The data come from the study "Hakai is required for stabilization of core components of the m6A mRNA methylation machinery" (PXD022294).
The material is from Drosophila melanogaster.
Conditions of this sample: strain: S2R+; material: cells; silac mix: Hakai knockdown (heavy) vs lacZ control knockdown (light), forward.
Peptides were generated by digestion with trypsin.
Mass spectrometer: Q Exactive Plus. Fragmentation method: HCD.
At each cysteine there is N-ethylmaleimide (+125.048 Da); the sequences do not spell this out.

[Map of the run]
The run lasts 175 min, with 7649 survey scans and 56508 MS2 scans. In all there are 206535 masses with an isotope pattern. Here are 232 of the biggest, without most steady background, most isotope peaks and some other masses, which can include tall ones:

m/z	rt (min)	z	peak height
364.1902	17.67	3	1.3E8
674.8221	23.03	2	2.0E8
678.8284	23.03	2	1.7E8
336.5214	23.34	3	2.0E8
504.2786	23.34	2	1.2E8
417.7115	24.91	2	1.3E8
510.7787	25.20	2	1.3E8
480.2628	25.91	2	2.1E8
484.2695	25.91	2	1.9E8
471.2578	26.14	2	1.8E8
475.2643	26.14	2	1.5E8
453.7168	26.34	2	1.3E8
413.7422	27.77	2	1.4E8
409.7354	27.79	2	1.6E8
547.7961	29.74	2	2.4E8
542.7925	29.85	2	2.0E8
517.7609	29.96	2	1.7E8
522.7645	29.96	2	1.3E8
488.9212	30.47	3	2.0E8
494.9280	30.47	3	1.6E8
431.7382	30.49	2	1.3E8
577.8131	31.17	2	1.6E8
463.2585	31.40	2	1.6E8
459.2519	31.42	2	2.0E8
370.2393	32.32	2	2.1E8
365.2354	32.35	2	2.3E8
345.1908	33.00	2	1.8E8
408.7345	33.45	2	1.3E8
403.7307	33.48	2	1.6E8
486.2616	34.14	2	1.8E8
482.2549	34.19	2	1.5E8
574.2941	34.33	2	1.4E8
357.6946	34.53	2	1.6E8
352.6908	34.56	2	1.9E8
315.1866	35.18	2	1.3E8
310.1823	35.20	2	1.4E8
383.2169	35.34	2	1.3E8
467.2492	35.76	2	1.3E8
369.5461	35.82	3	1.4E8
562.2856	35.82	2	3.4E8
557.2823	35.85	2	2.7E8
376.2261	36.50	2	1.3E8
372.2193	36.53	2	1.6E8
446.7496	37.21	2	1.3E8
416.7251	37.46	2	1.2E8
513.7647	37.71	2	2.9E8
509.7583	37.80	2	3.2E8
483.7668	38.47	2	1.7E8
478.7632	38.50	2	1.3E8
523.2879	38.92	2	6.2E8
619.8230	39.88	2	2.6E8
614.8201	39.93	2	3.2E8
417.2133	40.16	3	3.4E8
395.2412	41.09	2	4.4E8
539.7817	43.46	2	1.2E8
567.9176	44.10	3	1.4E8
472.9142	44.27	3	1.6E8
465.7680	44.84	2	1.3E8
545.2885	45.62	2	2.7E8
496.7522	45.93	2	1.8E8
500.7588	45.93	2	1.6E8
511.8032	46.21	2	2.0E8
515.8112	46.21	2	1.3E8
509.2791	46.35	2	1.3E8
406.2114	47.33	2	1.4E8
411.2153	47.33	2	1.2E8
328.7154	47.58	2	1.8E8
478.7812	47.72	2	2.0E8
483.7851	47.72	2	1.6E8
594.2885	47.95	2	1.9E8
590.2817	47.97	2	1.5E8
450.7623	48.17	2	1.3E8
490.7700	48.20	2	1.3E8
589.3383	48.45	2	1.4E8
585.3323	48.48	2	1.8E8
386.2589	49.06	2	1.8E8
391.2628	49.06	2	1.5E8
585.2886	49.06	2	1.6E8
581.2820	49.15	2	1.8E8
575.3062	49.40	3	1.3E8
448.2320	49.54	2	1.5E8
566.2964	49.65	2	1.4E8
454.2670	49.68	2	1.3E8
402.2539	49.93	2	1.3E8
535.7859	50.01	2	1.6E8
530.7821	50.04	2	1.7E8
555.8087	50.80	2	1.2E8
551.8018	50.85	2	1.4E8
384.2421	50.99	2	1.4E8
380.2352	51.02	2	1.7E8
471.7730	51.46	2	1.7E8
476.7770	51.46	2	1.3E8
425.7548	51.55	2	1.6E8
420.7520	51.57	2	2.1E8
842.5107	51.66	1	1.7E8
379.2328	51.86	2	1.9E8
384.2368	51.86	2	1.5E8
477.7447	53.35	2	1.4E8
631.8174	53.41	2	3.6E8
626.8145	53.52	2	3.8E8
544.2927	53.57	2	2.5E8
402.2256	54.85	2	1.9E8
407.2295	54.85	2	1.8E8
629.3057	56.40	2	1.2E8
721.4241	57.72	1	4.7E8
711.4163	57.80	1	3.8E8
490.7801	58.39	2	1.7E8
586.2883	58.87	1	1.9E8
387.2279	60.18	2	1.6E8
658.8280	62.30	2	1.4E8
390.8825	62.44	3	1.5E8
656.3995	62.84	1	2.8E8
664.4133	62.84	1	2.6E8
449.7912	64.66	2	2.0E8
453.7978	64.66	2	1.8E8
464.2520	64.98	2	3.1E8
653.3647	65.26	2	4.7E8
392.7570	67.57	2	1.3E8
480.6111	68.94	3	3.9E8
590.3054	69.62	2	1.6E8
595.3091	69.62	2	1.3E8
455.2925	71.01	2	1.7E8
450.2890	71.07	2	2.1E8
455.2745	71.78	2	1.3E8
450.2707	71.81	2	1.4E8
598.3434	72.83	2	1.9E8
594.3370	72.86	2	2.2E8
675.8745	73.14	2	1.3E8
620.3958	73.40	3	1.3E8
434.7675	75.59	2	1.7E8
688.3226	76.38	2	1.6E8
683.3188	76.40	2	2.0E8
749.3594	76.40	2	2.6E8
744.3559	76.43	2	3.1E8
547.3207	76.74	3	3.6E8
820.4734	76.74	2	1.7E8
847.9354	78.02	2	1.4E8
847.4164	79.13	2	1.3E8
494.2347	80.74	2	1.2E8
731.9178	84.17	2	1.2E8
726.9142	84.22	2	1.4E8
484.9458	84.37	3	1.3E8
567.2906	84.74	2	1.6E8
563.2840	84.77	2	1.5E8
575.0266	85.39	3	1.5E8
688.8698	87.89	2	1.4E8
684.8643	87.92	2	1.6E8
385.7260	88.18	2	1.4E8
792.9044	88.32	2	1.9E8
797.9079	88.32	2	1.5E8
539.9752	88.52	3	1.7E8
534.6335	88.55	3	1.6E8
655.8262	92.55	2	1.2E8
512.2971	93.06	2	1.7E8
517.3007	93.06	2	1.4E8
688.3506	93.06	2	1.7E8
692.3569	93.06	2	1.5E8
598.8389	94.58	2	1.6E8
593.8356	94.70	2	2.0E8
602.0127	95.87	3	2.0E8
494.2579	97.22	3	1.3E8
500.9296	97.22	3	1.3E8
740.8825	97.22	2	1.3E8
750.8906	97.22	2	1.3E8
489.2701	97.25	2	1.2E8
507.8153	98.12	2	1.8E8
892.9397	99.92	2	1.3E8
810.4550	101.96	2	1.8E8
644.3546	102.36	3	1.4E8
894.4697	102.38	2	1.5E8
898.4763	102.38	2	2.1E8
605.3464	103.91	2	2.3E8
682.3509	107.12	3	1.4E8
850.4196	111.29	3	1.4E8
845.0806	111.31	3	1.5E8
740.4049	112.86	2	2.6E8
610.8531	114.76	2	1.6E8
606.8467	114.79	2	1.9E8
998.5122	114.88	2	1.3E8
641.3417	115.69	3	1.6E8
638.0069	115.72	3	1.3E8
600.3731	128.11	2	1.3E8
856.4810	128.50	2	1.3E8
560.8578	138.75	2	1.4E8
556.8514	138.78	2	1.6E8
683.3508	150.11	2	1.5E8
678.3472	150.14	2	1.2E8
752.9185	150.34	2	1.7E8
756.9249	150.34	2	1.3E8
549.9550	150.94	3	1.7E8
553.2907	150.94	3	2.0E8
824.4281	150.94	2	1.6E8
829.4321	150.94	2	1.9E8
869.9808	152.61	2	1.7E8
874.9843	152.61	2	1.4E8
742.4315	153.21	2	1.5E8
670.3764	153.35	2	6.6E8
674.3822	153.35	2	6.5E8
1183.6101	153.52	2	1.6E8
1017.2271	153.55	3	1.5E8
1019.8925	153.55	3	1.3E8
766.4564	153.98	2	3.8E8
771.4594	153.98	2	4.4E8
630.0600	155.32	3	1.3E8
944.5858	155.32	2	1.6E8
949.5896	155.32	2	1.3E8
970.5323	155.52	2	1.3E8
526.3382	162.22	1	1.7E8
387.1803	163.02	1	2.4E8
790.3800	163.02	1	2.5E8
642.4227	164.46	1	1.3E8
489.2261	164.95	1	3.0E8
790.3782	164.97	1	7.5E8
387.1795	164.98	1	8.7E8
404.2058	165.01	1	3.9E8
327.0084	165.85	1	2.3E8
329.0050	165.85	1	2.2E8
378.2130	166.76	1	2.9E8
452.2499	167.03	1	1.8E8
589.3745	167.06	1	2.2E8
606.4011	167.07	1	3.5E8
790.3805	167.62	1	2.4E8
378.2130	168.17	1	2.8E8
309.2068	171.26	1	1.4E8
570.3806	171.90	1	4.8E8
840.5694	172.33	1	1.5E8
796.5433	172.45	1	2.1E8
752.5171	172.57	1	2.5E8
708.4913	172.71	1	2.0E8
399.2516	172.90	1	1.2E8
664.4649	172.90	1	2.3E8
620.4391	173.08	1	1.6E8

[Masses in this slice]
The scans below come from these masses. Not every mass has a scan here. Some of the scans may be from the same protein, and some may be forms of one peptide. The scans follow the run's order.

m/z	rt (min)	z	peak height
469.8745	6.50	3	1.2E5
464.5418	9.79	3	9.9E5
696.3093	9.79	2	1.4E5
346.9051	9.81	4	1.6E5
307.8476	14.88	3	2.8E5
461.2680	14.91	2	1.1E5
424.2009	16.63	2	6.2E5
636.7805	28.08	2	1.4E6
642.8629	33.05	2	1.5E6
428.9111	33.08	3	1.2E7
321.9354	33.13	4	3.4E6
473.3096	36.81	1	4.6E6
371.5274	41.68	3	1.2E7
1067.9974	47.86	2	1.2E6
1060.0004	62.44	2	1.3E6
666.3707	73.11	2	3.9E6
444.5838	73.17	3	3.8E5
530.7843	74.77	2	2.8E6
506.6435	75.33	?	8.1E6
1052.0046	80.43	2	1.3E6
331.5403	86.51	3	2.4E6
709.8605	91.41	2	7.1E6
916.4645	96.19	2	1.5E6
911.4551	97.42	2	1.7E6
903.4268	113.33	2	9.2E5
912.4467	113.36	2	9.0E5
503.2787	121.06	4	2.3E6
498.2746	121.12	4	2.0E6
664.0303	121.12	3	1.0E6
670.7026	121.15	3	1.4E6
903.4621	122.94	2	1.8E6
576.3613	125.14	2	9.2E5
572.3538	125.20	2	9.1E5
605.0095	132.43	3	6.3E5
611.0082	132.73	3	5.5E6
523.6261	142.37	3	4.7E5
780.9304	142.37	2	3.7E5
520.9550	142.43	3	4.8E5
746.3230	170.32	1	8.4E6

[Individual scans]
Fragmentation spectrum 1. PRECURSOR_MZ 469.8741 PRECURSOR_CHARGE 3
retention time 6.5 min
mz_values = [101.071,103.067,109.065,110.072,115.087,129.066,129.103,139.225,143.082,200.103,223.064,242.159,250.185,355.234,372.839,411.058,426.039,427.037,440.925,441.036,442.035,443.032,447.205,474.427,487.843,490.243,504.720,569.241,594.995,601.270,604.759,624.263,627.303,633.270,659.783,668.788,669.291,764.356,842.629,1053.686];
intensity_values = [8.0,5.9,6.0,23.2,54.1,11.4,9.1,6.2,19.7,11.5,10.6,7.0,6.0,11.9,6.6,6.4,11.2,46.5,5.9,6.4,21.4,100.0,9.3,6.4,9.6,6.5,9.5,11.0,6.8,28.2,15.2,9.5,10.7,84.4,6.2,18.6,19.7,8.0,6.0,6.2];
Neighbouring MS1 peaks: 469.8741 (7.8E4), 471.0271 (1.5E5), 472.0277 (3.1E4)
Peaks accounted for: 101.07 is internal AG-CO; 110.07 is immonium H; 115.09 is a2; 129.07 is internal AG; 143.08 is b2; 200.10 is b3; 242.16 is y2; 447.21 is y7++; 490.24 is y4; 504.72 is y8++; 569.24 is y9++; 601.27 is y11-CH4SO++; 604.76 is y10++; 624.26 is y11-H2O++; 627.30 is y5; 633.27 is y11++; 659.78 is y12-H2O++; 668.79 is y12++; 669.29 is y12++ 13C; 764.36 is y6
Best candidate: AAGAEDEHHTM[Oxidation]SK[Label:13C(6)15N(2)], 0.99
Protein: G2/mitotic-specific cyclin-B (CycB, P20439)

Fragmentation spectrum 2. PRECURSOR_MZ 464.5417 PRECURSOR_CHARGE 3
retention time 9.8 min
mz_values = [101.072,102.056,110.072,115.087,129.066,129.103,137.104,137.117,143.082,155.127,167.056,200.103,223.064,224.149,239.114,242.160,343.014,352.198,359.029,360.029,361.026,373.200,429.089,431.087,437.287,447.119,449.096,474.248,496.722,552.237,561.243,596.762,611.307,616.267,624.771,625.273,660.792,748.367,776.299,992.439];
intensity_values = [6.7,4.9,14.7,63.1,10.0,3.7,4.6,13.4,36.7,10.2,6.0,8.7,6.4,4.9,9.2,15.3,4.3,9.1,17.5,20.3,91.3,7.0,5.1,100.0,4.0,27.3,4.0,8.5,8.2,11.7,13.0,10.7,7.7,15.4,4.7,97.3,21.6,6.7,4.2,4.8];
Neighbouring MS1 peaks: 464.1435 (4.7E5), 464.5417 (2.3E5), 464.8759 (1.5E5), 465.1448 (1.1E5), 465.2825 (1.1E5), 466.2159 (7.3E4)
Compared with scan 1, this peptide measures about 16.00 Da lighter. The peaks in common include scan 1's b2, b3 and y2. Moved by the same mass, divided by the ion's charge: scan 1's y4 to 474.25, y5 to 611.31, y6 to 748.37, y8++ to 496.72, y9++ to 561.24.
Peaks accounted for: 101.07 is internal AG-CO; 102.06 is immonium E; 110.07 is immonium H; 115.09 is a2; 129.07 is internal AG; 137.12 is y1-H2O; 143.08 is b2; 155.13 is y1; 200.10 is b3; 224.15 is y2-H2O; 239.11 is internal HT; 242.16 is y2; 373.20 is y3; 474.25 is y4; 496.72 is y8++; 552.24 is y9-H2O++; 561.24 is y9++; 596.76 is y10++; 611.31 is y5; 616.27 is y11-H2O++; 625.27 is y11++; 660.79 is y12++; 748.37 is y6; 992.44 is y8
Best candidate: AAGAEDEHHTMSK[Label:13C(6)15N(2)], 0.99
Protein: G2/mitotic-specific cyclin-B (CycB, P20439)

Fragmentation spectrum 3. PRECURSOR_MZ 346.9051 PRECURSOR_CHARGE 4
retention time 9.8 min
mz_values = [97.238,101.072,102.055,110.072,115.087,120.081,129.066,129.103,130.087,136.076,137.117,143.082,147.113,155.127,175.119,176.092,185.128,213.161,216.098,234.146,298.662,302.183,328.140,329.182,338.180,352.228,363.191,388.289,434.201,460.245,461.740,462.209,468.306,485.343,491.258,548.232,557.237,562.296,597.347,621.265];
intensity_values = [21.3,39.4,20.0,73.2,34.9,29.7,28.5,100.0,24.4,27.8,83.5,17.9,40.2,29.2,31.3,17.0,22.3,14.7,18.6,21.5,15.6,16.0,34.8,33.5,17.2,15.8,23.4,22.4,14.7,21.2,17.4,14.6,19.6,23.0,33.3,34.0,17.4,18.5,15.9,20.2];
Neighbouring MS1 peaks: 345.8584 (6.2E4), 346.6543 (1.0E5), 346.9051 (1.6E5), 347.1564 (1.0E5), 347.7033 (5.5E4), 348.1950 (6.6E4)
Peaks accounted for: 102.06 is immonium E; 110.07 is immonium H; 115.09 is a2; 129.10 is y1-H2O; 130.09 is y1-NH3; 143.08 is b2; 147.11 is y1; 234.15 is y2; 548.23 is y9-H2O++; 557.24 is y9++; 621.27 is y11++
Best candidate: AAGAEDEHHTMSK at M+1, 0.60; alternatively other, 0.40
Protein: G2/mitotic-specific cyclin-B (CycB, P20439), if the peptide is right

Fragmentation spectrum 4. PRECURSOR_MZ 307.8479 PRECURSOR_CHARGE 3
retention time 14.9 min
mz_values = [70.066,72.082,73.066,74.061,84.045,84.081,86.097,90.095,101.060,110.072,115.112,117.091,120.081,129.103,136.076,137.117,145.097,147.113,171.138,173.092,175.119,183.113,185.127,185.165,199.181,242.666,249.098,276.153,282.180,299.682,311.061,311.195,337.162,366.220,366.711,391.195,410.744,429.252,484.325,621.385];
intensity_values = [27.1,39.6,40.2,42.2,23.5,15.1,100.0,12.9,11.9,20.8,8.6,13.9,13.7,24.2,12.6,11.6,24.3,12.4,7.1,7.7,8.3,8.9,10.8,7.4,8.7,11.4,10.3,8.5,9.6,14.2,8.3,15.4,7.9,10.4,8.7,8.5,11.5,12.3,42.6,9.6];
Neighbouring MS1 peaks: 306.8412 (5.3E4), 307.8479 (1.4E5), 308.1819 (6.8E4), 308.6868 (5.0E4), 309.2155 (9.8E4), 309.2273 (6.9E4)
Peaks accounted for: 70.07 is immonium P; 72.08 is immonium V; 74.06 is a1; 84.05 is immonium Q-NH3; 86.10 is immonium L/I; 110.07 is immonium H; 145.10 is a2; 173.09 is b2; 175.12 is y1; 242.67 is y4++; 311.20 is y5++; 337.16 is internal AQH; 366.71 is y6-NH3++; 410.74 is y7++; 484.33 is y4; 621.39 is y5
Best candidate: TAQHPVLR, 0.99
Protein: RE32163p (Snx1, Q8MS29)

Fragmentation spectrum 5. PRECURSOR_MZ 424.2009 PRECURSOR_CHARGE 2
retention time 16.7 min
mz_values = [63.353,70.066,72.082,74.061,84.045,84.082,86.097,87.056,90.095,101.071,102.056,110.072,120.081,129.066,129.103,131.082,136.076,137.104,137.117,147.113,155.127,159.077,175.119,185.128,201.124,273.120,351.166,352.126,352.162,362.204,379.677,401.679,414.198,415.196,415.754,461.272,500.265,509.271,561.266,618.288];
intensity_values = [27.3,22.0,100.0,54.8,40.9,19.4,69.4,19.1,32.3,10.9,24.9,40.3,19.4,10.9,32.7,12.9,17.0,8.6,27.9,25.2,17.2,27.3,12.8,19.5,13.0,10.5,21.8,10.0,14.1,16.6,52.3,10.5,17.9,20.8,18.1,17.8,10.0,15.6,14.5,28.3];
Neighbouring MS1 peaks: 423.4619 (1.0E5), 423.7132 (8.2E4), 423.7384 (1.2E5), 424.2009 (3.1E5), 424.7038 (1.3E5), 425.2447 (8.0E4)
Peaks accounted for: 74.06 is immonium T; 87.06 is immonium N; 101.07 is a2; 120.08 is immonium F; 129.07 is b2; 185.13 is y1; 351.17 is y6-H2O++; 379.68 is y7-H2O++; 414.20 is y3; 415.20 is parent-H2O++; 561.27 is y4; 618.29 is y5
Best candidate: AGTGFNDR[Label:13C(6)15N(4)], 0.99
Protein: G2/mitotic-specific cyclin-B (CycB, P20439)

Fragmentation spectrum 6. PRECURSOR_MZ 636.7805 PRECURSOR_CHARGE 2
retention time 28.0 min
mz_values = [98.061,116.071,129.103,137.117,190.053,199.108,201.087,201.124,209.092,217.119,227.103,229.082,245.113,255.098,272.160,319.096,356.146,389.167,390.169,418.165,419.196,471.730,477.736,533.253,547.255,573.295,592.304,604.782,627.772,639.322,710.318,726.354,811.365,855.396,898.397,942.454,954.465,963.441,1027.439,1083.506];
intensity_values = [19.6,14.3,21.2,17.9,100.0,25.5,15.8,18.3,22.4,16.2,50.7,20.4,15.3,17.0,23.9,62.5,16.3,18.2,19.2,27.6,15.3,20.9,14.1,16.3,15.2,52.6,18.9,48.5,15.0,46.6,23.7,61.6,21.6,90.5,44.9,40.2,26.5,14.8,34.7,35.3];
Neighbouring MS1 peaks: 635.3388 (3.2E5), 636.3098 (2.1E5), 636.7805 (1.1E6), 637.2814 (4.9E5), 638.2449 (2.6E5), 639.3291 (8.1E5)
Peaks accounted for: 190.05 is b1; 199.11 is internal PE-CO; 209.09 is internal PE-H2O; 227.10 is internal PE; 255.10 is b2-CH4SO; 319.10 is b2; 390.17 is a3; 418.17 is b3; 419.20 is y7-H2O++; 477.74 is y8++; 533.25 is y9-H2O++; 604.78 is parent-CH4SO++; 627.77 is parent-H2O++; 639.32 is y5; 726.35 is y6; 855.40 is y7; 954.47 is y8; 1083.51 is y9
Best candidate: [Acetyl]-M[Oxidation]EVESPEHTR, 0.99
Protein: RE32163p (Snx1, Q8MS29)

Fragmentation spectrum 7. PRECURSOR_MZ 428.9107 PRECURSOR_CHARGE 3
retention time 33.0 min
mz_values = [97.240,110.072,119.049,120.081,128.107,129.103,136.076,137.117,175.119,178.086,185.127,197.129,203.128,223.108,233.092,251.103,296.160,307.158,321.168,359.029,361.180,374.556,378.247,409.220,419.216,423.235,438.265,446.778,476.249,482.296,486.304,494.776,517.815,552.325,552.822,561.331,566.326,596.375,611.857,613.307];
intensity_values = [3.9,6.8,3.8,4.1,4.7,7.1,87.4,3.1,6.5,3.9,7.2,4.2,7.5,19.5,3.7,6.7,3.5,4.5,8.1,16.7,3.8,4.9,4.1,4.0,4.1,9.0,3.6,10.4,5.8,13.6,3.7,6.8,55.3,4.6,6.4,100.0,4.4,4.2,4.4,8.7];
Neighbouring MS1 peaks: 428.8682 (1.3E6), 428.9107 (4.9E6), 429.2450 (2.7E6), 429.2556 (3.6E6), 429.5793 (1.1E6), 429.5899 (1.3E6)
Peaks accounted for: 110.07 is immonium H; 136.08 is immonium Y; 175.12 is y1; 223.11 is a2; 233.09 is b2-H2O; 251.10 is b2; 374.56 is y10+++; 378.25 is y6++; 423.24 is parent-NH3+++; 438.27 is y7-NH3++; 446.78 is y7++; 482.30 is y8++; 486.30 is y4; 517.82 is y9++; 552.33 is y10-H2O++; 552.82 is y10-NH3++; 561.33 is y10++
Best candidate: YSAAHLRPITR, 0.98
Protein: G2/mitotic-specific cyclin-B (CycB, P20439)

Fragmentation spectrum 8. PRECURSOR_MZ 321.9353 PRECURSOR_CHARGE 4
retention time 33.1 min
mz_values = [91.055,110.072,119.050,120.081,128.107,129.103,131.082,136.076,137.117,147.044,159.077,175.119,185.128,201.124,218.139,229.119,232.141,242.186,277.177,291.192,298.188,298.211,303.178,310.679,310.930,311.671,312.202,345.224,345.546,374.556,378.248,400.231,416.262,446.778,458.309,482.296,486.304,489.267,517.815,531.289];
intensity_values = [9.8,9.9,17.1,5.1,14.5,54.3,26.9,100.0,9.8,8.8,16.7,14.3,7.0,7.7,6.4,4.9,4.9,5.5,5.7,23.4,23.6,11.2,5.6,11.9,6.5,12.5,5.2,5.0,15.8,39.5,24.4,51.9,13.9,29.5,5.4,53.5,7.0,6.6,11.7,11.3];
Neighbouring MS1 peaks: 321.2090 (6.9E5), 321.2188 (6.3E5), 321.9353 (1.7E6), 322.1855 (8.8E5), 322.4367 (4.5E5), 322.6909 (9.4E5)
Same neutral mass as scan 7, in a different charge state and at about the same time. Recurring here: scan 7's y1, y4, y6++, y7++, y8++, y9++ and y10+++.
Peaks accounted for: 110.07 is immonium H; 131.08 is internal SA-CO; 136.08 is immonium Y; 159.08 is internal SA; 175.12 is y1; 298.19 is y7+++; 345.55 is y9+++; 374.56 is y10+++; 378.25 is y6++; 446.78 is y7++; 482.30 is y8++; 486.30 is y4; 517.82 is y9++
Best candidate: YSAAHLRPITR, 0.95
Protein: G2/mitotic-specific cyclin-B (CycB, P20439)

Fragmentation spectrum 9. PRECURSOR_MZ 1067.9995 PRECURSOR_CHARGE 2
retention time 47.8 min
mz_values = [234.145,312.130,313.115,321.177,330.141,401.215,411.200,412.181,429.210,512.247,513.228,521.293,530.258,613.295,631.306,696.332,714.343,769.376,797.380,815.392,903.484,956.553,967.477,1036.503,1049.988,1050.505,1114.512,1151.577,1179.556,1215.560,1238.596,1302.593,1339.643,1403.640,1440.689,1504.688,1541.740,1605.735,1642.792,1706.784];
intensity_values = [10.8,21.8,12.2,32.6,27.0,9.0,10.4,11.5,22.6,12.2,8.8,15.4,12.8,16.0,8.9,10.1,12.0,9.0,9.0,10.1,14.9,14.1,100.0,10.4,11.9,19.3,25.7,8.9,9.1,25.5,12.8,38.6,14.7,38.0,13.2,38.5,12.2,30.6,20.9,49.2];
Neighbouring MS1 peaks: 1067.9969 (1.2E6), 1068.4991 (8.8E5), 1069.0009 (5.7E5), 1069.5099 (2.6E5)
Peaks accounted for: 234.15 is y2; 312.13 is b4-H2O; 313.12 is b4-NH3; 321.18 is y3; 330.14 is b4; 401.22 is a5; 411.20 is b5-H2O; 412.18 is b5-NH3; 429.21 is b5; 512.25 is b6-H2O; 513.23 is b6-NH3; 521.29 is y5; 530.26 is b6; 613.30 is b7-H2O; 631.31 is b7; 714.34 is b8-H2O; 769.38 is y7; 815.39 is b9-H2O; 903.48 is y9-CH4SO; 967.48 is y9; 1114.51 is y10; 1215.56 is y11; 1238.60 is y12-CH4SO; 1302.59 is y12; 1339.64 is y13-CH4SO; 1403.64 is y13; 1440.69 is y14-CH4SO; 1504.69 is y14; 1541.74 is y15-CH4SO; 1605.74 is y15; 1642.79 is y16-CH4SO; 1706.78 is y16
Best candidate: GNSAVTTTTSTM[Oxidation]PTTM[Oxidation]SLSSK, 0.99
Protein: G2/mitotic-specific cyclin-B (CycB, P20439)

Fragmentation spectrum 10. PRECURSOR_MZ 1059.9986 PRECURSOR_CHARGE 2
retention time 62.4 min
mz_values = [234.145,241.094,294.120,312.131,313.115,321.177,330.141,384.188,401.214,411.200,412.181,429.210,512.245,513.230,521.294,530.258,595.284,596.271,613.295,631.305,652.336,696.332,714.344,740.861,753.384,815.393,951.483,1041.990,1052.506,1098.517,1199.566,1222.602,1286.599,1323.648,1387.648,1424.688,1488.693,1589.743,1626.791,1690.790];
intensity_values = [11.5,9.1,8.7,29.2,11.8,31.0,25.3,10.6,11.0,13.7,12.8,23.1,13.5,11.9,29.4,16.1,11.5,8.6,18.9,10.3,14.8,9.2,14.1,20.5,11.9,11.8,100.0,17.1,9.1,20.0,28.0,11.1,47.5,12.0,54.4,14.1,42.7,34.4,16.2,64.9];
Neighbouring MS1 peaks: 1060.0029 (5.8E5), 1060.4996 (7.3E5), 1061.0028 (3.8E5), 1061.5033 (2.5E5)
Against scan 9, this peptide measures about 16.00 Da lighter. The peaks in common include scan 9's b4, b5, b6, b7, y2, y3 and y5. Moved by the same mass: that scan's y7 to 753.38, y9 to 951.48, y10 to 1098.52, y11 to 1199.57, y12 to 1286.60.
Peaks accounted for: 234.15 is y2; 241.09 is b3-H2O; 312.13 is b4-H2O; 313.12 is b4-NH3; 321.18 is y3; 330.14 is b4; 401.21 is a5; 411.20 is b5-H2O; 412.18 is b5-NH3; 429.21 is b5; 512.25 is b6-H2O; 513.23 is b6-NH3; 521.29 is y5; 530.26 is b6; 613.30 is b7-H2O; 631.31 is b7; 652.34 is y6; 714.34 is b8-H2O; 753.38 is y7; 815.39 is b9-H2O; 951.48 is y9; 1098.52 is y10; 1199.57 is y11; 1222.60 is y12-CH4SO; 1286.60 is y12; 1323.65 is y13-CH4SO; 1387.65 is y13; 1424.69 is y14-CH4SO; 1488.69 is y14; 1589.74 is y15; 1626.79 is y16-CH4SO; 1690.79 is y16
Best candidate: GNSAVTTTTSTM[Oxidation]PTTMSLSSK, 0.99
Protein: G2/mitotic-specific cyclin-B (CycB, P20439)

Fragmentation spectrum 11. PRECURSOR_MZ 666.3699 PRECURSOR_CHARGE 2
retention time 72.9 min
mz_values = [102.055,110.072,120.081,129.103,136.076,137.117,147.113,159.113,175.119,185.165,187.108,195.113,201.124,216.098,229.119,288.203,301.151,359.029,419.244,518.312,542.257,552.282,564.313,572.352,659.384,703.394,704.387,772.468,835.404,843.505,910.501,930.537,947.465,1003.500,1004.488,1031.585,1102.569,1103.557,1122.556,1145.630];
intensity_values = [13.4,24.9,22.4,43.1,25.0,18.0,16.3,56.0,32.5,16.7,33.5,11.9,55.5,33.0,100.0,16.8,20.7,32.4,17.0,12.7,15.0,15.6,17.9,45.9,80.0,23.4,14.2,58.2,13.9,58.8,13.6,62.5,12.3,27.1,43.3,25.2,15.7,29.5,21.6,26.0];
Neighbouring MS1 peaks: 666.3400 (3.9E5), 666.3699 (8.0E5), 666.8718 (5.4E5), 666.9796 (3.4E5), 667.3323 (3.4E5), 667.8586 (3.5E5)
Peaks accounted for: 159.11 is a2; 175.12 is y1; 187.11 is b2; 201.12 is internal LS; 216.10 is internal NT; 288.20 is y2; 301.15 is b3; 542.26 is b6-H2O; 564.31 is y12-H2O++; 572.35 is y6; 659.38 is y7; 772.47 is y8; 843.51 is y9; 930.54 is y10; 1031.59 is y11; 1145.63 is y12
Best candidate: SVNTSALSGAGVIR, 0.99
Protein: RE32163p (Snx1, Q8MS29)

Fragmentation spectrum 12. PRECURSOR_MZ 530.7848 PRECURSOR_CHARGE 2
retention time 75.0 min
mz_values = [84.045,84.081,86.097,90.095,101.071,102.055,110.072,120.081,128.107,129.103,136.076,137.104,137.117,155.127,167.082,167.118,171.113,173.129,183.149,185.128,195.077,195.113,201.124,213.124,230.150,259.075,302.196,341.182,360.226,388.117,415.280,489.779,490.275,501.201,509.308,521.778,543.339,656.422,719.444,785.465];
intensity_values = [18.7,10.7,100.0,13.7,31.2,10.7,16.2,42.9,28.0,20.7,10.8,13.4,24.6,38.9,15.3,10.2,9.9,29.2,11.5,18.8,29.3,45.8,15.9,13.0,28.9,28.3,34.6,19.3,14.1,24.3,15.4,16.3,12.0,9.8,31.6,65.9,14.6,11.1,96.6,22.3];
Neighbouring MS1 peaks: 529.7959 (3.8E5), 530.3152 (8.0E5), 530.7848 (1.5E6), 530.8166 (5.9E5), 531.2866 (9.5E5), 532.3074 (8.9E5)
Peaks accounted for: 84.05 is immonium E-H2O; 86.10 is immonium L/I; 101.07 is a1; 102.06 is immonium E; 120.08 is immonium F; 137.12 is y1-H2O; 155.13 is y1; 259.08 is b2-NH3; 302.20 is y2; 388.12 is b3-NH3; 415.28 is y3; 501.20 is b4-NH3; 521.78 is parent-H2O++; 543.34 is y4; 656.42 is y5; 785.47 is y6
Best candidate: QM[Oxidation]ELQIFK[Label:13C(6)15N(2)], 0.99
Protein: G2/mitotic-specific cyclin-B (CycB, P20439)

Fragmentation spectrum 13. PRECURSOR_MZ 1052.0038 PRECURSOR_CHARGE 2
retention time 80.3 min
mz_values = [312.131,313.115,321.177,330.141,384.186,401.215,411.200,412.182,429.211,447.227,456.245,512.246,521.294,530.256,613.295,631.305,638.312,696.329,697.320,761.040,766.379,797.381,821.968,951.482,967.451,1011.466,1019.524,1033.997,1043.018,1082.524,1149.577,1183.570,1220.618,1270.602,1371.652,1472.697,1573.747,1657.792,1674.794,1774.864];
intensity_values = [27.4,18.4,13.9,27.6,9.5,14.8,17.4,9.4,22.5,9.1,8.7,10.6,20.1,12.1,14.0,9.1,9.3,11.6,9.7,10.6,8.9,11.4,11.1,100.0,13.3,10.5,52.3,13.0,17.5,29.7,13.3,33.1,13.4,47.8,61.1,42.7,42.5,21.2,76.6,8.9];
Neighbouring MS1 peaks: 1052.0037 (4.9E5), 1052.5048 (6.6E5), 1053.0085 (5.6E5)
Against scan 10, this peptide measures about 15.99 Da lighter. The peaks in common include scan 10's b4, b5, b6, b7, y3, y5 and y9. Shifted by that mass: that scan's y10 to 1082.52, y11 to 1183.57, y12 to 1270.60, y13 to 1371.65, y14 to 1472.70.
Peaks accounted for: 312.13 is b4-H2O; 313.12 is b4-NH3; 321.18 is y3; 330.14 is b4; 401.22 is a5; 411.20 is b5-H2O; 412.18 is b5-NH3; 429.21 is b5; 512.25 is b6-H2O; 521.29 is y5; 530.26 is b6; 613.30 is b7-H2O; 631.31 is b7; 951.48 is y9; 1082.52 is y10; 1183.57 is y11; 1270.60 is y12; 1371.65 is y13; 1472.70 is y14; 1573.75 is y15; 1674.79 is y16
Best candidate: GNSAVTTTTSTMPTTMSLSSK, 0.99
Protein: G2/mitotic-specific cyclin-B (CycB, P20439)

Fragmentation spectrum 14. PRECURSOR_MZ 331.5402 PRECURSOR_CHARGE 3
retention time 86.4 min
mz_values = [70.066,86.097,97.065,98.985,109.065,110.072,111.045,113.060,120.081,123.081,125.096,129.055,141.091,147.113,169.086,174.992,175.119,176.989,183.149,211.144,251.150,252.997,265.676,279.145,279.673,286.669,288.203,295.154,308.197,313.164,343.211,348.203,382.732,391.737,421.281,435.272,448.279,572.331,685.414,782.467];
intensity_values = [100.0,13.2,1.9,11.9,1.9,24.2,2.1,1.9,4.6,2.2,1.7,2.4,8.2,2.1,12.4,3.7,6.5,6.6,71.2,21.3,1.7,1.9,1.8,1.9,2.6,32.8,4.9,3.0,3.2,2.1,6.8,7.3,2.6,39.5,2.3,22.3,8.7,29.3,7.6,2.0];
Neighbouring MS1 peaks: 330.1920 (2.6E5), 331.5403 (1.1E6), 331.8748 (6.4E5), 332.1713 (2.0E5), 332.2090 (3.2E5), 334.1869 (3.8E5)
Peaks accounted for: 70.07 is immonium P; 86.10 is immonium L/I; 110.07 is immonium H; 120.08 is immonium F; 175.12 is y1; 183.15 is a2; 211.14 is b2; 251.15 is internal IH; 279.67 is b5++; 286.67 is y4++; 288.20 is y2; 308.20 is b3; 343.21 is y5++; 348.20 is internal PIH; 391.74 is y6++; 421.28 is b4; 435.27 is y3; 448.28 is y7++; 572.33 is y4; 685.41 is y5; 782.47 is y6
Best candidate: PLPIHFLR, 0.99
Protein: G2/mitotic-specific cyclin-B (CycB, P20439)

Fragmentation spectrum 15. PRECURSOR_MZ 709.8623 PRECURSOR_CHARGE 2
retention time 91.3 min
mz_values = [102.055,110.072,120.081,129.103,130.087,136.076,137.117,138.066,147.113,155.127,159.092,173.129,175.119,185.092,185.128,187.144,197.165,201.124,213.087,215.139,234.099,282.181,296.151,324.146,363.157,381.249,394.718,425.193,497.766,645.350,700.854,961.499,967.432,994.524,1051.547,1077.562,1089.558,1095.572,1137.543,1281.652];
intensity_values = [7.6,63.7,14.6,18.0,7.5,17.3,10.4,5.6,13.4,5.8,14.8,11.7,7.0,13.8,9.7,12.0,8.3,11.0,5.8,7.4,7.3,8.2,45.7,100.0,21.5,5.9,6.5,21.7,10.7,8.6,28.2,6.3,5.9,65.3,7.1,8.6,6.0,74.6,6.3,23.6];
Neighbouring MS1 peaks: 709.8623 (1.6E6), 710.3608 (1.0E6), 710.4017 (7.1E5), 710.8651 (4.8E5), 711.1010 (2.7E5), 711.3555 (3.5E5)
Peaks accounted for: 110.07 is immonium H; 120.08 is immonium F; 136.08 is immonium Y; 159.09 is immonium W; 185.13 is y1; 187.14 is internal TL-CO; 215.14 is internal TL; 296.15 is a2; 324.15 is b2; 425.19 is b3; 497.77 is y8++; 700.85 is parent-H2O++; 994.52 is y8; 1077.56 is y9-H2O; 1095.57 is y9; 1281.65 is y10
Best candidate: HWTPTLTFYSR[Label:13C(6)15N(4)], 0.65; alternatively other, 0.35
Protein: G2/mitotic-specific cyclin-B (CycB, P20439), if the peptide is right

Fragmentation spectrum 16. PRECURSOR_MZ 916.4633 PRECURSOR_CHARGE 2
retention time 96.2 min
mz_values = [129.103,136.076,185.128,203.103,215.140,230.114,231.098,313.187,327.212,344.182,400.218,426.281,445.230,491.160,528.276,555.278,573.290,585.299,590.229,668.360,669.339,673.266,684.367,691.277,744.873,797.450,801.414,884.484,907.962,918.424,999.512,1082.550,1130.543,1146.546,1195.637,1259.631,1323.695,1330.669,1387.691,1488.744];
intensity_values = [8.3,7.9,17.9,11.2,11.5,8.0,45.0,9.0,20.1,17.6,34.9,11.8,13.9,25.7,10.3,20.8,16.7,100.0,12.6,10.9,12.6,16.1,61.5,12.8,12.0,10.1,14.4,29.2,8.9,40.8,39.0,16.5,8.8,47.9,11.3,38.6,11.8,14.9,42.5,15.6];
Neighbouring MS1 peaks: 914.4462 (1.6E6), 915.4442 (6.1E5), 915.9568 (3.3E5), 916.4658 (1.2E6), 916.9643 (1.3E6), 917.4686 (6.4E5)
Peaks accounted for: 185.13 is y1; 203.10 is a2; 215.14 is internal LT; 230.11 is internal TGA; 231.10 is b2; 313.19 is y2; 344.18 is b3; 400.22 is y3; 445.23 is b4; 528.28 is y4; 555.28 is b6-H2O; 573.29 is b6; 585.30 is y5; 668.36 is b7-H2O; 684.37 is y6; 744.87 is y14++; 797.45 is y7; 801.41 is y15++; 884.48 is y8; 999.51 is y9; 1082.55 is y10-CH4SO; 1130.54 is b11-H2O; 1146.55 is y10; 1195.64 is y11-CH4SO; 1259.63 is y11; 1323.70 is y13-CH4SO; 1330.67 is y12; 1387.69 is y13; 1488.74 is y14
Best candidate: TELTGALM[Oxidation]DSIVGQSQR[Label:13C(6)15N(4)], 0.99
Protein: G2/mitotic-specific cyclin-B (CycB, P20439)

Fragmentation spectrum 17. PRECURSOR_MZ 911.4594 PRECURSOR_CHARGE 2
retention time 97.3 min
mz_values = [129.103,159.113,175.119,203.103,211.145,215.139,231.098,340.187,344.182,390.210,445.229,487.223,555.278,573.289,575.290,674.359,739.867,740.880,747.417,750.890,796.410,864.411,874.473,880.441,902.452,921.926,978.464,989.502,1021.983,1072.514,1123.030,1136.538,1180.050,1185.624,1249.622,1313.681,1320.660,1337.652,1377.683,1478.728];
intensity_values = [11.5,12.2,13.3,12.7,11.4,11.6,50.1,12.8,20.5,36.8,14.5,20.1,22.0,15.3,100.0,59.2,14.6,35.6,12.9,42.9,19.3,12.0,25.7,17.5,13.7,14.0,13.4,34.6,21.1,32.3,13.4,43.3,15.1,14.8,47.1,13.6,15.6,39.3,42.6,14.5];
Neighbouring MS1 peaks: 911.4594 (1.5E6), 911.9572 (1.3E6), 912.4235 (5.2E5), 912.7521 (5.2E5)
Compared with scan 16, this peptide measures about 10.01 Da lighter. Shared peaks include that scan's b2, b3, b4 and b6. Shifted by that mass: that scan's y1 to 175.12, y3 to 390.21, y5 to 575.29, y6 to 674.36, y8 to 874.47.
Peaks accounted for: 175.12 is y1; 203.10 is a2; 215.14 is internal LT; 231.10 is b2; 344.18 is b3; 390.21 is y3; 445.23 is b4; 555.28 is b6-H2O; 573.29 is b6; 575.29 is y5; 674.36 is y6; 739.87 is y14++; 796.41 is y15++; 874.47 is y8; 902.45 is parent-H2O++; 989.50 is y9; 1136.54 is y10; 1185.62 is y11-CH4SO; 1249.62 is y11; 1313.68 is y13-CH4SO; 1320.66 is y12; 1377.68 is y13; 1478.73 is y14
Best candidate: TELTGALM[Oxidation]DSIVGQSQR, 0.99
Protein: G2/mitotic-specific cyclin-B (CycB, P20439)

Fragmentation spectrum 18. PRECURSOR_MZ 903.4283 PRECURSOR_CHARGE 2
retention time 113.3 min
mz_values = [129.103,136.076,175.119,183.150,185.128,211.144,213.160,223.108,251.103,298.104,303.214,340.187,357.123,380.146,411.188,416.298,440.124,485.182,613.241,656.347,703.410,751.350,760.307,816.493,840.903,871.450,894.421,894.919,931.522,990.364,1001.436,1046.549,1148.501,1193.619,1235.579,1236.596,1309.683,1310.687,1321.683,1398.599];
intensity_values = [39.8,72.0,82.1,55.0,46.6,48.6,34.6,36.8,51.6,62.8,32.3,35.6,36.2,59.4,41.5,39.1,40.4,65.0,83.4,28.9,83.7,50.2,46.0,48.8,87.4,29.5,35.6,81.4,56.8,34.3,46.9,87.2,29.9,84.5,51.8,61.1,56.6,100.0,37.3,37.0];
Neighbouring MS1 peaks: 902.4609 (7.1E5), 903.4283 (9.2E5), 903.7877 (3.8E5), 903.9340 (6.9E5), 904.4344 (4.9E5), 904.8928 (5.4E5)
Peaks accounted for: 175.12 is y1; 303.21 is y2; 357.12 is b2; 416.30 is y3; 485.18 is b3; 613.24 is b4; 703.41 is y6; 760.31 is b5; 816.49 is y7; 894.42 is parent-H2O++; 894.92 is parent-NH3++; 931.52 is y8; 990.36 is b7; 1046.55 is y9; 1193.62 is y10; 1321.68 is y11
Best candidate: CQQQFDDISAEIKR, 0.99
Protein: RE32163p (Snx1, Q8MS29)

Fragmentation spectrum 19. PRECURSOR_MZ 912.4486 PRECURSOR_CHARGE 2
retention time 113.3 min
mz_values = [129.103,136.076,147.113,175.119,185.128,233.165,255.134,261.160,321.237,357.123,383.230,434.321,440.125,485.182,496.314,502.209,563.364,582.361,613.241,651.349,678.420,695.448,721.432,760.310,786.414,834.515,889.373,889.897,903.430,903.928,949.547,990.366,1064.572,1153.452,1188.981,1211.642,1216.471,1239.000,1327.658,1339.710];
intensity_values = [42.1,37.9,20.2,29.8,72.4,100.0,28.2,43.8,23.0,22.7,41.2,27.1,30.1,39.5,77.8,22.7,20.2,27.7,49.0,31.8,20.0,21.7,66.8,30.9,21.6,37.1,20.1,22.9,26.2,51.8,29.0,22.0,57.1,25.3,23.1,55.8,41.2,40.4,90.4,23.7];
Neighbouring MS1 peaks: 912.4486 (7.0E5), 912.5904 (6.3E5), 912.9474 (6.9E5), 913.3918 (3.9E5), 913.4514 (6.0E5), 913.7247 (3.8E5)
Relative to scan 18, the neutral mass is about 18.04 Da heavier. Recurring here: that scan's b2, b3, b4, b5 and b7. Shifted by that mass: scan 18's y7 to 834.52, y8 to 949.55, y9 to 1064.57, y10 to 1211.64, y11 to 1339.71.
Peaks accounted for: 185.13 is y1; 321.24 is y2; 357.12 is b2; 434.32 is y3; 485.18 is b3; 563.36 is y4; 613.24 is b4; 721.43 is y6; 760.31 is b5; 834.52 is y7; 903.43 is parent-H2O++; 903.93 is parent-NH3++; 949.55 is y8; 990.37 is b7; 1064.57 is y9; 1211.64 is y10; 1339.71 is y11
Best candidate: CQQQFDDISAEIK[Label:13C(6)15N(2)]R[Label:13C(6)15N(4)], 0.90
Protein: RE32163p (Snx1, Q8MS29)

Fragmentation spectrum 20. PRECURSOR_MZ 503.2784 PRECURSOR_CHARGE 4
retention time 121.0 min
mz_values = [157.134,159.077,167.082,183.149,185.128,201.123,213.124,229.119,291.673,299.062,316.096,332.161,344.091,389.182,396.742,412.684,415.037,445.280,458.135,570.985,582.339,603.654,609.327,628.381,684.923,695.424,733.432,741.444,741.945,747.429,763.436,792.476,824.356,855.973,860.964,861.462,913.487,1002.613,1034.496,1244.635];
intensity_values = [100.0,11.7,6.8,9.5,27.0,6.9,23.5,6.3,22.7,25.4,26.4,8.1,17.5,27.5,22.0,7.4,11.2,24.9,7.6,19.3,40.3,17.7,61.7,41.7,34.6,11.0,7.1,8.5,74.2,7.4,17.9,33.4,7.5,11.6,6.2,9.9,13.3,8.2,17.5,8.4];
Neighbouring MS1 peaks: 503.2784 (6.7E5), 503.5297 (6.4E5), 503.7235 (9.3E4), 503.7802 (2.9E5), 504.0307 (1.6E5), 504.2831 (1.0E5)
Peaks accounted for: 157.13 is a2; 185.13 is b2; 201.12 is internal LS; 229.12 is internal ID; 291.67 is y4++; 316.10 is internal DC-CO; 344.09 is internal DC; 396.74 is y6++; 445.28 is y3; 458.14 is internal DCN; 570.99 is y13+++; 582.34 is y4; 609.33 is b15+++; 628.38 is y10++; 684.92 is y11++; 695.42 is y5; 733.43 is y12-NH3++; 741.95 is y12++; 792.48 is y6; 824.36 is b7-H2O; 855.97 is y13++; 913.49 is b15++; 1002.61 is y8
Best candidate: AIDCNLSR[Label:13C(6)15N(4)]PLPIHFLR[Label:13C(6)15N(4)], 0.99
Protein: G2/mitotic-specific cyclin-B (CycB, P20439)

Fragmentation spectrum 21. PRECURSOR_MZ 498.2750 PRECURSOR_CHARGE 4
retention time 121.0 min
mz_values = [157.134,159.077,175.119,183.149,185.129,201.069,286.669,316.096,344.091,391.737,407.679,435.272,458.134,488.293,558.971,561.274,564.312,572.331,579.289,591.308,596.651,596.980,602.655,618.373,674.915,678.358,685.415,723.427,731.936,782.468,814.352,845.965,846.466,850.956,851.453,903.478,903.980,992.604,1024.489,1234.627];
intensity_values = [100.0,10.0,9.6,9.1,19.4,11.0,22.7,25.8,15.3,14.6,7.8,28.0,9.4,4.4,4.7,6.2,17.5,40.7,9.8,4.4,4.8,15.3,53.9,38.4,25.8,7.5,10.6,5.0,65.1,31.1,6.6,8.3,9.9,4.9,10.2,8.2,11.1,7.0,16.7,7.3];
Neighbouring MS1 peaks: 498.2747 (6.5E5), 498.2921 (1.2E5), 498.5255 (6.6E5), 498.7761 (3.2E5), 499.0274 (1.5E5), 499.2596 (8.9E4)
Against scan 20, the neutral mass is about 20.01 Da lighter. Recurring here: that scan's b2. Shifted by that mass, divided by the ion's charge: that scan's y10++ to 618.37, y11++ to 674.92, y12++ to 731.94, y13++ to 845.97, y13+++ to 564.31.
Peaks accounted for: 157.13 is a2; 175.12 is y1; 185.13 is b2; 286.67 is y4++; 316.10 is internal DC-CO; 344.09 is internal DC; 391.74 is y6++; 435.27 is y3; 458.13 is internal DCN; 488.29 is y12+++; 564.31 is y13+++; 572.33 is y4; 602.66 is y14+++; 618.37 is y10++; 674.92 is y11++; 685.42 is y5; 723.43 is y12-NH3++; 731.94 is y12++; 782.47 is y6; 845.97 is y13++; 846.47 is y13++ 13C; 903.48 is y14++; 903.98 is y14++ 13C; 992.60 is y8
Best candidate: AIDCNLSRPLPIHFLR, 0.99
Protein: G2/mitotic-specific cyclin-B (CycB, P20439)

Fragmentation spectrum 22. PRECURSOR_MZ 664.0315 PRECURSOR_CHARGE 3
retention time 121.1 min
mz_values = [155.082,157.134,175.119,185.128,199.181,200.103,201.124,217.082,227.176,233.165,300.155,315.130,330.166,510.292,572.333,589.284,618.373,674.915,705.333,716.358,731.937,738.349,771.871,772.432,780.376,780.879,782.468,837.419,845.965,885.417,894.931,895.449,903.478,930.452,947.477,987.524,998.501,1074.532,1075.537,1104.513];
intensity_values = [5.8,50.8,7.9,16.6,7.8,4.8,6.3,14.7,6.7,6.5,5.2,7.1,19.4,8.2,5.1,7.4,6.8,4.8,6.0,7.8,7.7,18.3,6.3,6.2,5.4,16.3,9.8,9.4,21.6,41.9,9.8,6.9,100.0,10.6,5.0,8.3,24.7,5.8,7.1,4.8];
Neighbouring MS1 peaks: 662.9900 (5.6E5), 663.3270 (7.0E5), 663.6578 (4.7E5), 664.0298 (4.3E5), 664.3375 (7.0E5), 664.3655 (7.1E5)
The same neutral mass as scan 21, at another charge and at about the same time. Recurring here: scan 21's y1, y4, y6, y10++, y11++, y12++, y13++ and y14++.
Peaks accounted for: 157.13 is a2; 175.12 is y1; 185.13 is b2; 201.12 is internal LS; 300.16 is b3; 572.33 is y4; 618.37 is y10++; 674.92 is y11++; 731.94 is y12++; 782.47 is y6; 845.97 is y13++; 903.48 is y14++
Best candidate: AIDCNLSRPLPIHFLR, 0.99
Protein: G2/mitotic-specific cyclin-B (CycB, P20439)
Probable second peptide in the scan: GAADIEEQVQQLYEHTR/3 at m/z 662.99, with 200.10 is b3; 315.13 is b4; 705.33 is y5; 1074.53 is y8

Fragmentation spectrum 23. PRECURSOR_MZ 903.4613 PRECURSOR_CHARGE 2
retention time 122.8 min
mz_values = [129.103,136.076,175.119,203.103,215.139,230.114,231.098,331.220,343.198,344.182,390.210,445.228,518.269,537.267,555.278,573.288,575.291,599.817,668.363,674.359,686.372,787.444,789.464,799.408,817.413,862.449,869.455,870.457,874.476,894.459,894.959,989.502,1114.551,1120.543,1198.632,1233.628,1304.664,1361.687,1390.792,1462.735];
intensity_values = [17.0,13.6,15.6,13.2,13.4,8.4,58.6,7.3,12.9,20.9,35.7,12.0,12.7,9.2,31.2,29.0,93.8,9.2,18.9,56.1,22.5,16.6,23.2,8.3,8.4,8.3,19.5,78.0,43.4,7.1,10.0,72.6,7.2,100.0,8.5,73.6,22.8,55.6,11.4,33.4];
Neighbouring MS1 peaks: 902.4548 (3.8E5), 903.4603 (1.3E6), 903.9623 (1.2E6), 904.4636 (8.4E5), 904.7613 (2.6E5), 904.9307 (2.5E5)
Against scan 17, this peptide measures about 16.00 Da lighter. The peaks in common include that scan's b4, b6, y1, y3, y5, y6, y8 and y9. Moved by the same mass: scan 17's y10 to 1120.54, y11 to 1233.63, y12 to 1304.66, y13 to 1361.69, y14 to 1462.74.
Peaks accounted for: 175.12 is y1; 203.10 is a2; 215.14 is internal LT; 230.11 is internal TGA; 231.10 is b2; 343.20 is internal LTGA; 344.18 is b3; 390.21 is y3; 445.23 is b4; 518.27 is y4; 555.28 is b6-H2O; 573.29 is b6; 575.29 is y5; 668.36 is b7-H2O; 674.36 is y6; 686.37 is b7; 787.44 is y7; 799.41 is b8-H2O; 817.41 is b8; 874.48 is y8; 894.46 is parent-H2O++; 894.96 is parent-H2O++ 13C; 989.50 is y9; 1114.55 is b11-H2O; 1120.54 is y10; 1233.63 is y11; 1304.66 is y12; 1361.69 is y13; 1462.74 is y14
Best candidate: TELTGALMDSIVGQSQR, 0.99
Protein: G2/mitotic-specific cyclin-B (CycB, P20439)

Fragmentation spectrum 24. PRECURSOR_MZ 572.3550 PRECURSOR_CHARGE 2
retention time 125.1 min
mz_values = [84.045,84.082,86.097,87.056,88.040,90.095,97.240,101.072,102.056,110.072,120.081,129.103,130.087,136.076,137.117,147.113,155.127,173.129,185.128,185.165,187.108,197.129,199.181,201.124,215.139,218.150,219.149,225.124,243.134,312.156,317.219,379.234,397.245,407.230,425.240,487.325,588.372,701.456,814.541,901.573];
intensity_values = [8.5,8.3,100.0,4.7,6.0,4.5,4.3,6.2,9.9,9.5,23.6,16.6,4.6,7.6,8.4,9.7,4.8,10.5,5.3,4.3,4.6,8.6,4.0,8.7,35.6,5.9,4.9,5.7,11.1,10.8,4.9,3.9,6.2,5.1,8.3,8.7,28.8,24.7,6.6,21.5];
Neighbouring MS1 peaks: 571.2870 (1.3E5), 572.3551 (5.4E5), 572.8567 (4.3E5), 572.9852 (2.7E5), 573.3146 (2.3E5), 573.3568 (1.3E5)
Peaks accounted for: 84.05 is immonium E-H2O; 84.08 is immonium K-NH3; 86.10 is immonium L/I; 102.06 is a1; 129.10 is y1-H2O; 130.09 is y1-NH3; 147.11 is y1; 201.12 is y2-NH3; 215.14 is a2; 218.15 is y2; 225.12 is b2-H2O; 243.13 is b2; 312.16 is b3-H2O; 317.22 is y3; 425.24 is b4-H2O; 487.33 is y5; 588.37 is y6; 701.46 is y7; 814.54 is y8; 901.57 is y9
Best candidate: ELSLLTGLVAK, 0.99
Protein: RE32163p (Snx1, Q8MS29)

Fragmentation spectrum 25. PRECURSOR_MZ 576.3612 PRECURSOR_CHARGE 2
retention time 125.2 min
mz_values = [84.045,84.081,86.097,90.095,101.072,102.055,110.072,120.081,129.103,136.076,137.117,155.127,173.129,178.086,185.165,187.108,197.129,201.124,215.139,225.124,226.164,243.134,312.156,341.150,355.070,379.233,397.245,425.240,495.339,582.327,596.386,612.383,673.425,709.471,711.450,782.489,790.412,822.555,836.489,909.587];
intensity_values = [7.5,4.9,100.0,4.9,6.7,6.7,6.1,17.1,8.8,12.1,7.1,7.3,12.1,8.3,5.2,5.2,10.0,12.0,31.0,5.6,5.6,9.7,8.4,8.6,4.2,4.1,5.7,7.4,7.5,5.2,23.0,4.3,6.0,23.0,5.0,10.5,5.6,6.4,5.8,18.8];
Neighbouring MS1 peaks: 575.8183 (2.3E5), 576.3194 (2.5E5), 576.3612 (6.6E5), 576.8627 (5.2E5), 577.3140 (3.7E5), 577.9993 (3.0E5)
Relative to scan 24, the neutral mass is about 8.01 Da heavier. Recurring here: scan 24's b2. Moved by the same mass: scan 24's y1 to 155.13, y2 to 226.16, y5 to 495.34, y6 to 596.39, y7 to 709.47.
Peaks accounted for: 84.05 is immonium E-H2O; 86.10 is immonium L/I; 102.06 is a1; 137.12 is y1-H2O; 155.13 is y1; 173.13 is internal LS-CO; 201.12 is internal LS; 215.14 is a2; 225.12 is b2-H2O; 226.16 is y2; 243.13 is b2; 312.16 is b3-H2O; 425.24 is b4-H2O; 495.34 is y5; 596.39 is y6; 709.47 is y7; 822.56 is y8; 909.59 is y9
Best candidate: ELSLLTGLVAK[Label:13C(6)15N(2)], 0.99
Protein: RE32163p (Snx1, Q8MS29)

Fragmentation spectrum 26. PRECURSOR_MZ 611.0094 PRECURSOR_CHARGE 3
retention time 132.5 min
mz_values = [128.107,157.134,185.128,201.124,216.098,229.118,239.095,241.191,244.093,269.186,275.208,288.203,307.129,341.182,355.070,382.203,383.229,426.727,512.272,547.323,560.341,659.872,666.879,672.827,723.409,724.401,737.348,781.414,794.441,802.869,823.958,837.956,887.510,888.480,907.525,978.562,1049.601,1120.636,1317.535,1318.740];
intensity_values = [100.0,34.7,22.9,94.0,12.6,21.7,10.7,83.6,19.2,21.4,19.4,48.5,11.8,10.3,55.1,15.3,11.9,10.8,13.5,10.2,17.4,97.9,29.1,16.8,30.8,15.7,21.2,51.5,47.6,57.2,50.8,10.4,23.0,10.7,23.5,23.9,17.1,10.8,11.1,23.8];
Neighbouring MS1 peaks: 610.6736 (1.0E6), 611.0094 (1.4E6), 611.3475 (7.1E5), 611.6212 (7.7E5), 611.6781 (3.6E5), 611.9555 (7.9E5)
Peaks accounted for: 157.13 is a2; 185.13 is b2; 666.88 is y11++; 723.41 is y12++; 823.96 is b15++
Best candidate: ALSNLADVEEK[Label:13C(6)15N(2)]IELLR[Label:13C(6)15N(4)], 0.35; alternatively other, 0.65
Protein: RE32163p (Snx1, Q8MS29), if the peptide is right

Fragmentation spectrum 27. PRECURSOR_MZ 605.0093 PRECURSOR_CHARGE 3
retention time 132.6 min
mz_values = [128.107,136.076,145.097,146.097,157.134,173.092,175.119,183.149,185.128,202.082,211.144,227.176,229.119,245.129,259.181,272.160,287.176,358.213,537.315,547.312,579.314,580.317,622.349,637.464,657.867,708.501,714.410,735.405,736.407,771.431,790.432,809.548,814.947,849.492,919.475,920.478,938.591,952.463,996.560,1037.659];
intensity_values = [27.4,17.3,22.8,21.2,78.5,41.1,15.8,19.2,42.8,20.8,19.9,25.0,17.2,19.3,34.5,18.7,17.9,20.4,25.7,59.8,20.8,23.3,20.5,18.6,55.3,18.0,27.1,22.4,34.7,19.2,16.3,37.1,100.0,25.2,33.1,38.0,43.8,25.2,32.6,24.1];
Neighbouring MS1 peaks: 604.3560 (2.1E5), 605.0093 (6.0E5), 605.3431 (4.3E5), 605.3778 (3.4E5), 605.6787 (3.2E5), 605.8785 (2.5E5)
Peaks accounted for: 157.13 is a2; 175.12 is y1; 185.13 is b2; 272.16 is b3; 622.35 is y10++; 657.87 is y11++; 714.41 is y12++; 771.43 is y13++; 814.95 is y14++
Best candidate: ALSNLADVEEKIELLR, 0.90
Protein: RE32163p (Snx1, Q8MS29)

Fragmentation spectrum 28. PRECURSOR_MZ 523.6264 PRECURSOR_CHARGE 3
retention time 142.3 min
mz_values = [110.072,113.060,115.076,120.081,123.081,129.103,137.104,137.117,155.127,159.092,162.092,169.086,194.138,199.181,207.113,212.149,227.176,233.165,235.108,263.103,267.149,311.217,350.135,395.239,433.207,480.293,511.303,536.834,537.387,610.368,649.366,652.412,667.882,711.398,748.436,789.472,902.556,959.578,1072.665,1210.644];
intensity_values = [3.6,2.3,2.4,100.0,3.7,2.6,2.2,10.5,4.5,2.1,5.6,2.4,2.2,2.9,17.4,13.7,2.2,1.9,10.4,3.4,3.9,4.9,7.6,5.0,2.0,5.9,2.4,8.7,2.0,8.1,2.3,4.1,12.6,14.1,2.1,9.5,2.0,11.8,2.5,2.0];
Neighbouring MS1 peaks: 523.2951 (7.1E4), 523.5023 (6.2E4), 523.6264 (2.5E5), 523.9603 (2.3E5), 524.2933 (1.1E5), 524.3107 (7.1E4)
Peaks accounted for: 110.07 is immonium H; 120.08 is immonium F; 137.12 is y1-H2O; 155.13 is y1; 194.14 is y2-H2O; 199.18 is internal LL-CO; 207.11 is a2; 212.15 is y2; 227.18 is internal LL; 235.11 is b2; 263.10 is internal DF; 311.22 is y3; 350.14 is b3; 395.24 is y7++; 433.21 is internal DFLG; 480.29 is y9++; 536.83 is y10++; 537.39 is y5; 610.37 is y11++; 652.41 is y6; 667.88 is y12++; 711.40 is y13++; 789.47 is y7; 902.56 is y8; 959.58 is y9; 1072.67 is y10
Best candidate: FSDFLGIHDLLVGK[Label:13C(6)15N(2)], 0.99
Protein: RE32163p (Snx1, Q8MS29)

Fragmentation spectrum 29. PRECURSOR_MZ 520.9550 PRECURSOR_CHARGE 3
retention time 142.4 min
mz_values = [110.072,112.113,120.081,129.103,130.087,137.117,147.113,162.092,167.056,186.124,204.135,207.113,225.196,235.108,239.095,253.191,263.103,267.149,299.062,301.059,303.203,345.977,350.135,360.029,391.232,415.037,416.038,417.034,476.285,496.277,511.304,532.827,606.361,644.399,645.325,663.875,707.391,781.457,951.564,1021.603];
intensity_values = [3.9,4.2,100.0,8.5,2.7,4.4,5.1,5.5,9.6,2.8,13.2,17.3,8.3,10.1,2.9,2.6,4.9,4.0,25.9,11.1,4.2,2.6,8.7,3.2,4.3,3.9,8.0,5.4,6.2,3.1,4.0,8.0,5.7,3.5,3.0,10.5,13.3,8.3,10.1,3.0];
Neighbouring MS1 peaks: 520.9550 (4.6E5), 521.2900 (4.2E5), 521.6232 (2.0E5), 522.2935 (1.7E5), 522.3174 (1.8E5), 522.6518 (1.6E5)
Against scan 28, the neutral mass is about 8.01 Da lighter. The peaks in common include that scan's b2 and b3. Shifted by that mass: scan 28's y1 to 147.11, y2 to 204.14, y3 to 303.20, y6 to 644.40, y7 to 781.46.
Peaks accounted for: 110.07 is immonium H; 120.08 is immonium F; 129.10 is y1-H2O; 130.09 is y1-NH3; 147.11 is y1; 186.12 is y2-H2O; 204.14 is y2; 207.11 is a2; 235.11 is b2; 263.10 is internal DF; 303.20 is y3; 350.14 is b3; 391.23 is y7++; 476.29 is y9++; 532.83 is y10++; 606.36 is y11++; 644.40 is y6; 663.88 is y12++; 707.39 is y13++; 781.46 is y7; 951.56 is y9
Best candidate: FSDFLGIHDLLVGK, 0.99
Protein: RE32163p (Snx1, Q8MS29)

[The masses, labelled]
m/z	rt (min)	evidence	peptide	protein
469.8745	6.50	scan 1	AAGAEDEHHTM[Oxidation]SK[Label:13C(6)15N(2)]	CycB
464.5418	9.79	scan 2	AAGAEDEHHTMSK[Label:13C(6)15N(2)]	CycB
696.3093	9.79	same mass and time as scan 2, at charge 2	AAGAEDEHHTMSK[Label:13C(6)15N(2)]	CycB
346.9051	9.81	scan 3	AAGAEDEHHTMSK at M+1 (uncertain)	CycB, if the peptide is right
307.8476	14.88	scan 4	TAQHPVLR	Snx1
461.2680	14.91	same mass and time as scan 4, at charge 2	TAQHPVLR	Snx1
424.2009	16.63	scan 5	AGTGFNDR[Label:13C(6)15N(4)]	CycB
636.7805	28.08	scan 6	[Acetyl]-M[Oxidation]EVESPEHTR	Snx1
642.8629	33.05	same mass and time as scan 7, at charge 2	YSAAHLRPITR	CycB
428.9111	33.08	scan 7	YSAAHLRPITR	CycB
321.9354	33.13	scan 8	YSAAHLRPITR	CycB
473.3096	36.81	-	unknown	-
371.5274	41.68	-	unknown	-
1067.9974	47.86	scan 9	GNSAVTTTTSTM[Oxidation]PTTM[Oxidation]SLSSK	CycB
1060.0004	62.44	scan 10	GNSAVTTTTSTM[Oxidation]PTTMSLSSK	CycB
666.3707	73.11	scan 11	SVNTSALSGAGVIR	Snx1
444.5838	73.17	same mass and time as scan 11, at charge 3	SVNTSALSGAGVIR	Snx1
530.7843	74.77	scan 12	QM[Oxidation]ELQIFK[Label:13C(6)15N(2)]	CycB
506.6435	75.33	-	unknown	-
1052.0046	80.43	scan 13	GNSAVTTTTSTMPTTMSLSSK	CycB
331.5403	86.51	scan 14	PLPIHFLR	CycB
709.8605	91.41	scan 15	HWTPTLTFYSR[Label:13C(6)15N(4)] (uncertain)	CycB, if the peptide is right
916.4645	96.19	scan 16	TELTGALM[Oxidation]DSIVGQSQR[Label:13C(6)15N(4)]	CycB
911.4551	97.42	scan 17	TELTGALM[Oxidation]DSIVGQSQR	CycB
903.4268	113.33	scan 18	CQQQFDDISAEIKR	Snx1
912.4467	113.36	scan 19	CQQQFDDISAEIK[Label:13C(6)15N(2)]R[Label:13C(6)15N(4)]	Snx1
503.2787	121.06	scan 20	AIDCNLSR[Label:13C(6)15N(4)]PLPIHFLR[Label:13C(6)15N(4)]	CycB
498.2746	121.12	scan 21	AIDCNLSRPLPIHFLR	CycB
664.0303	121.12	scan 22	AIDCNLSRPLPIHFLR	CycB
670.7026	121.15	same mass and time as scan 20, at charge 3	AIDCNLSR[Label:13C(6)15N(4)]PLPIHFLR[Label:13C(6)15N(4)]	CycB
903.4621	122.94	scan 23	TELTGALMDSIVGQSQR	CycB
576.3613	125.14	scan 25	ELSLLTGLVAK[Label:13C(6)15N(2)]	Snx1
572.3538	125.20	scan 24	ELSLLTGLVAK	Snx1
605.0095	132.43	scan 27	ALSNLADVEEKIELLR	Snx1
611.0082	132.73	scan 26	ALSNLADVEEK[Label:13C(6)15N(2)]IELLR[Label:13C(6)15N(4)] (only a guess)	Snx1, if the peptide is right
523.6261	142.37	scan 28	FSDFLGIHDLLVGK[Label:13C(6)15N(2)]	Snx1
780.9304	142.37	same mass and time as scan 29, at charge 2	FSDFLGIHDLLVGK	Snx1
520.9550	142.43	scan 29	FSDFLGIHDLLVGK	Snx1
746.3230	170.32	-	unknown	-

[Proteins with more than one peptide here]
- Scans 1, 2, 5, 7, 8, 9, 10, 12, 13, 14, 16, 17, 20, 21, 22 and 23: 8 peptides of G2/mitotic-specific cyclin-B (CycB, P20439). These scans cover residues 215-235, 373-396, 401-413, 451-458, 470-480 and 513-529 of its 530 residues. Scans 3 and 15 may belong here too.
- Scans 4, 6, 11, 18, 19, 24, 25, 27, 28 and 29: 7 peptides of RE32163p (Snx1, Q8MS29). These scans cover residues 1-10, 117-130, 184-191, 209-222, 275-285, 302-317 and 399-412 of its 458 residues. Scan 26 may belong here too.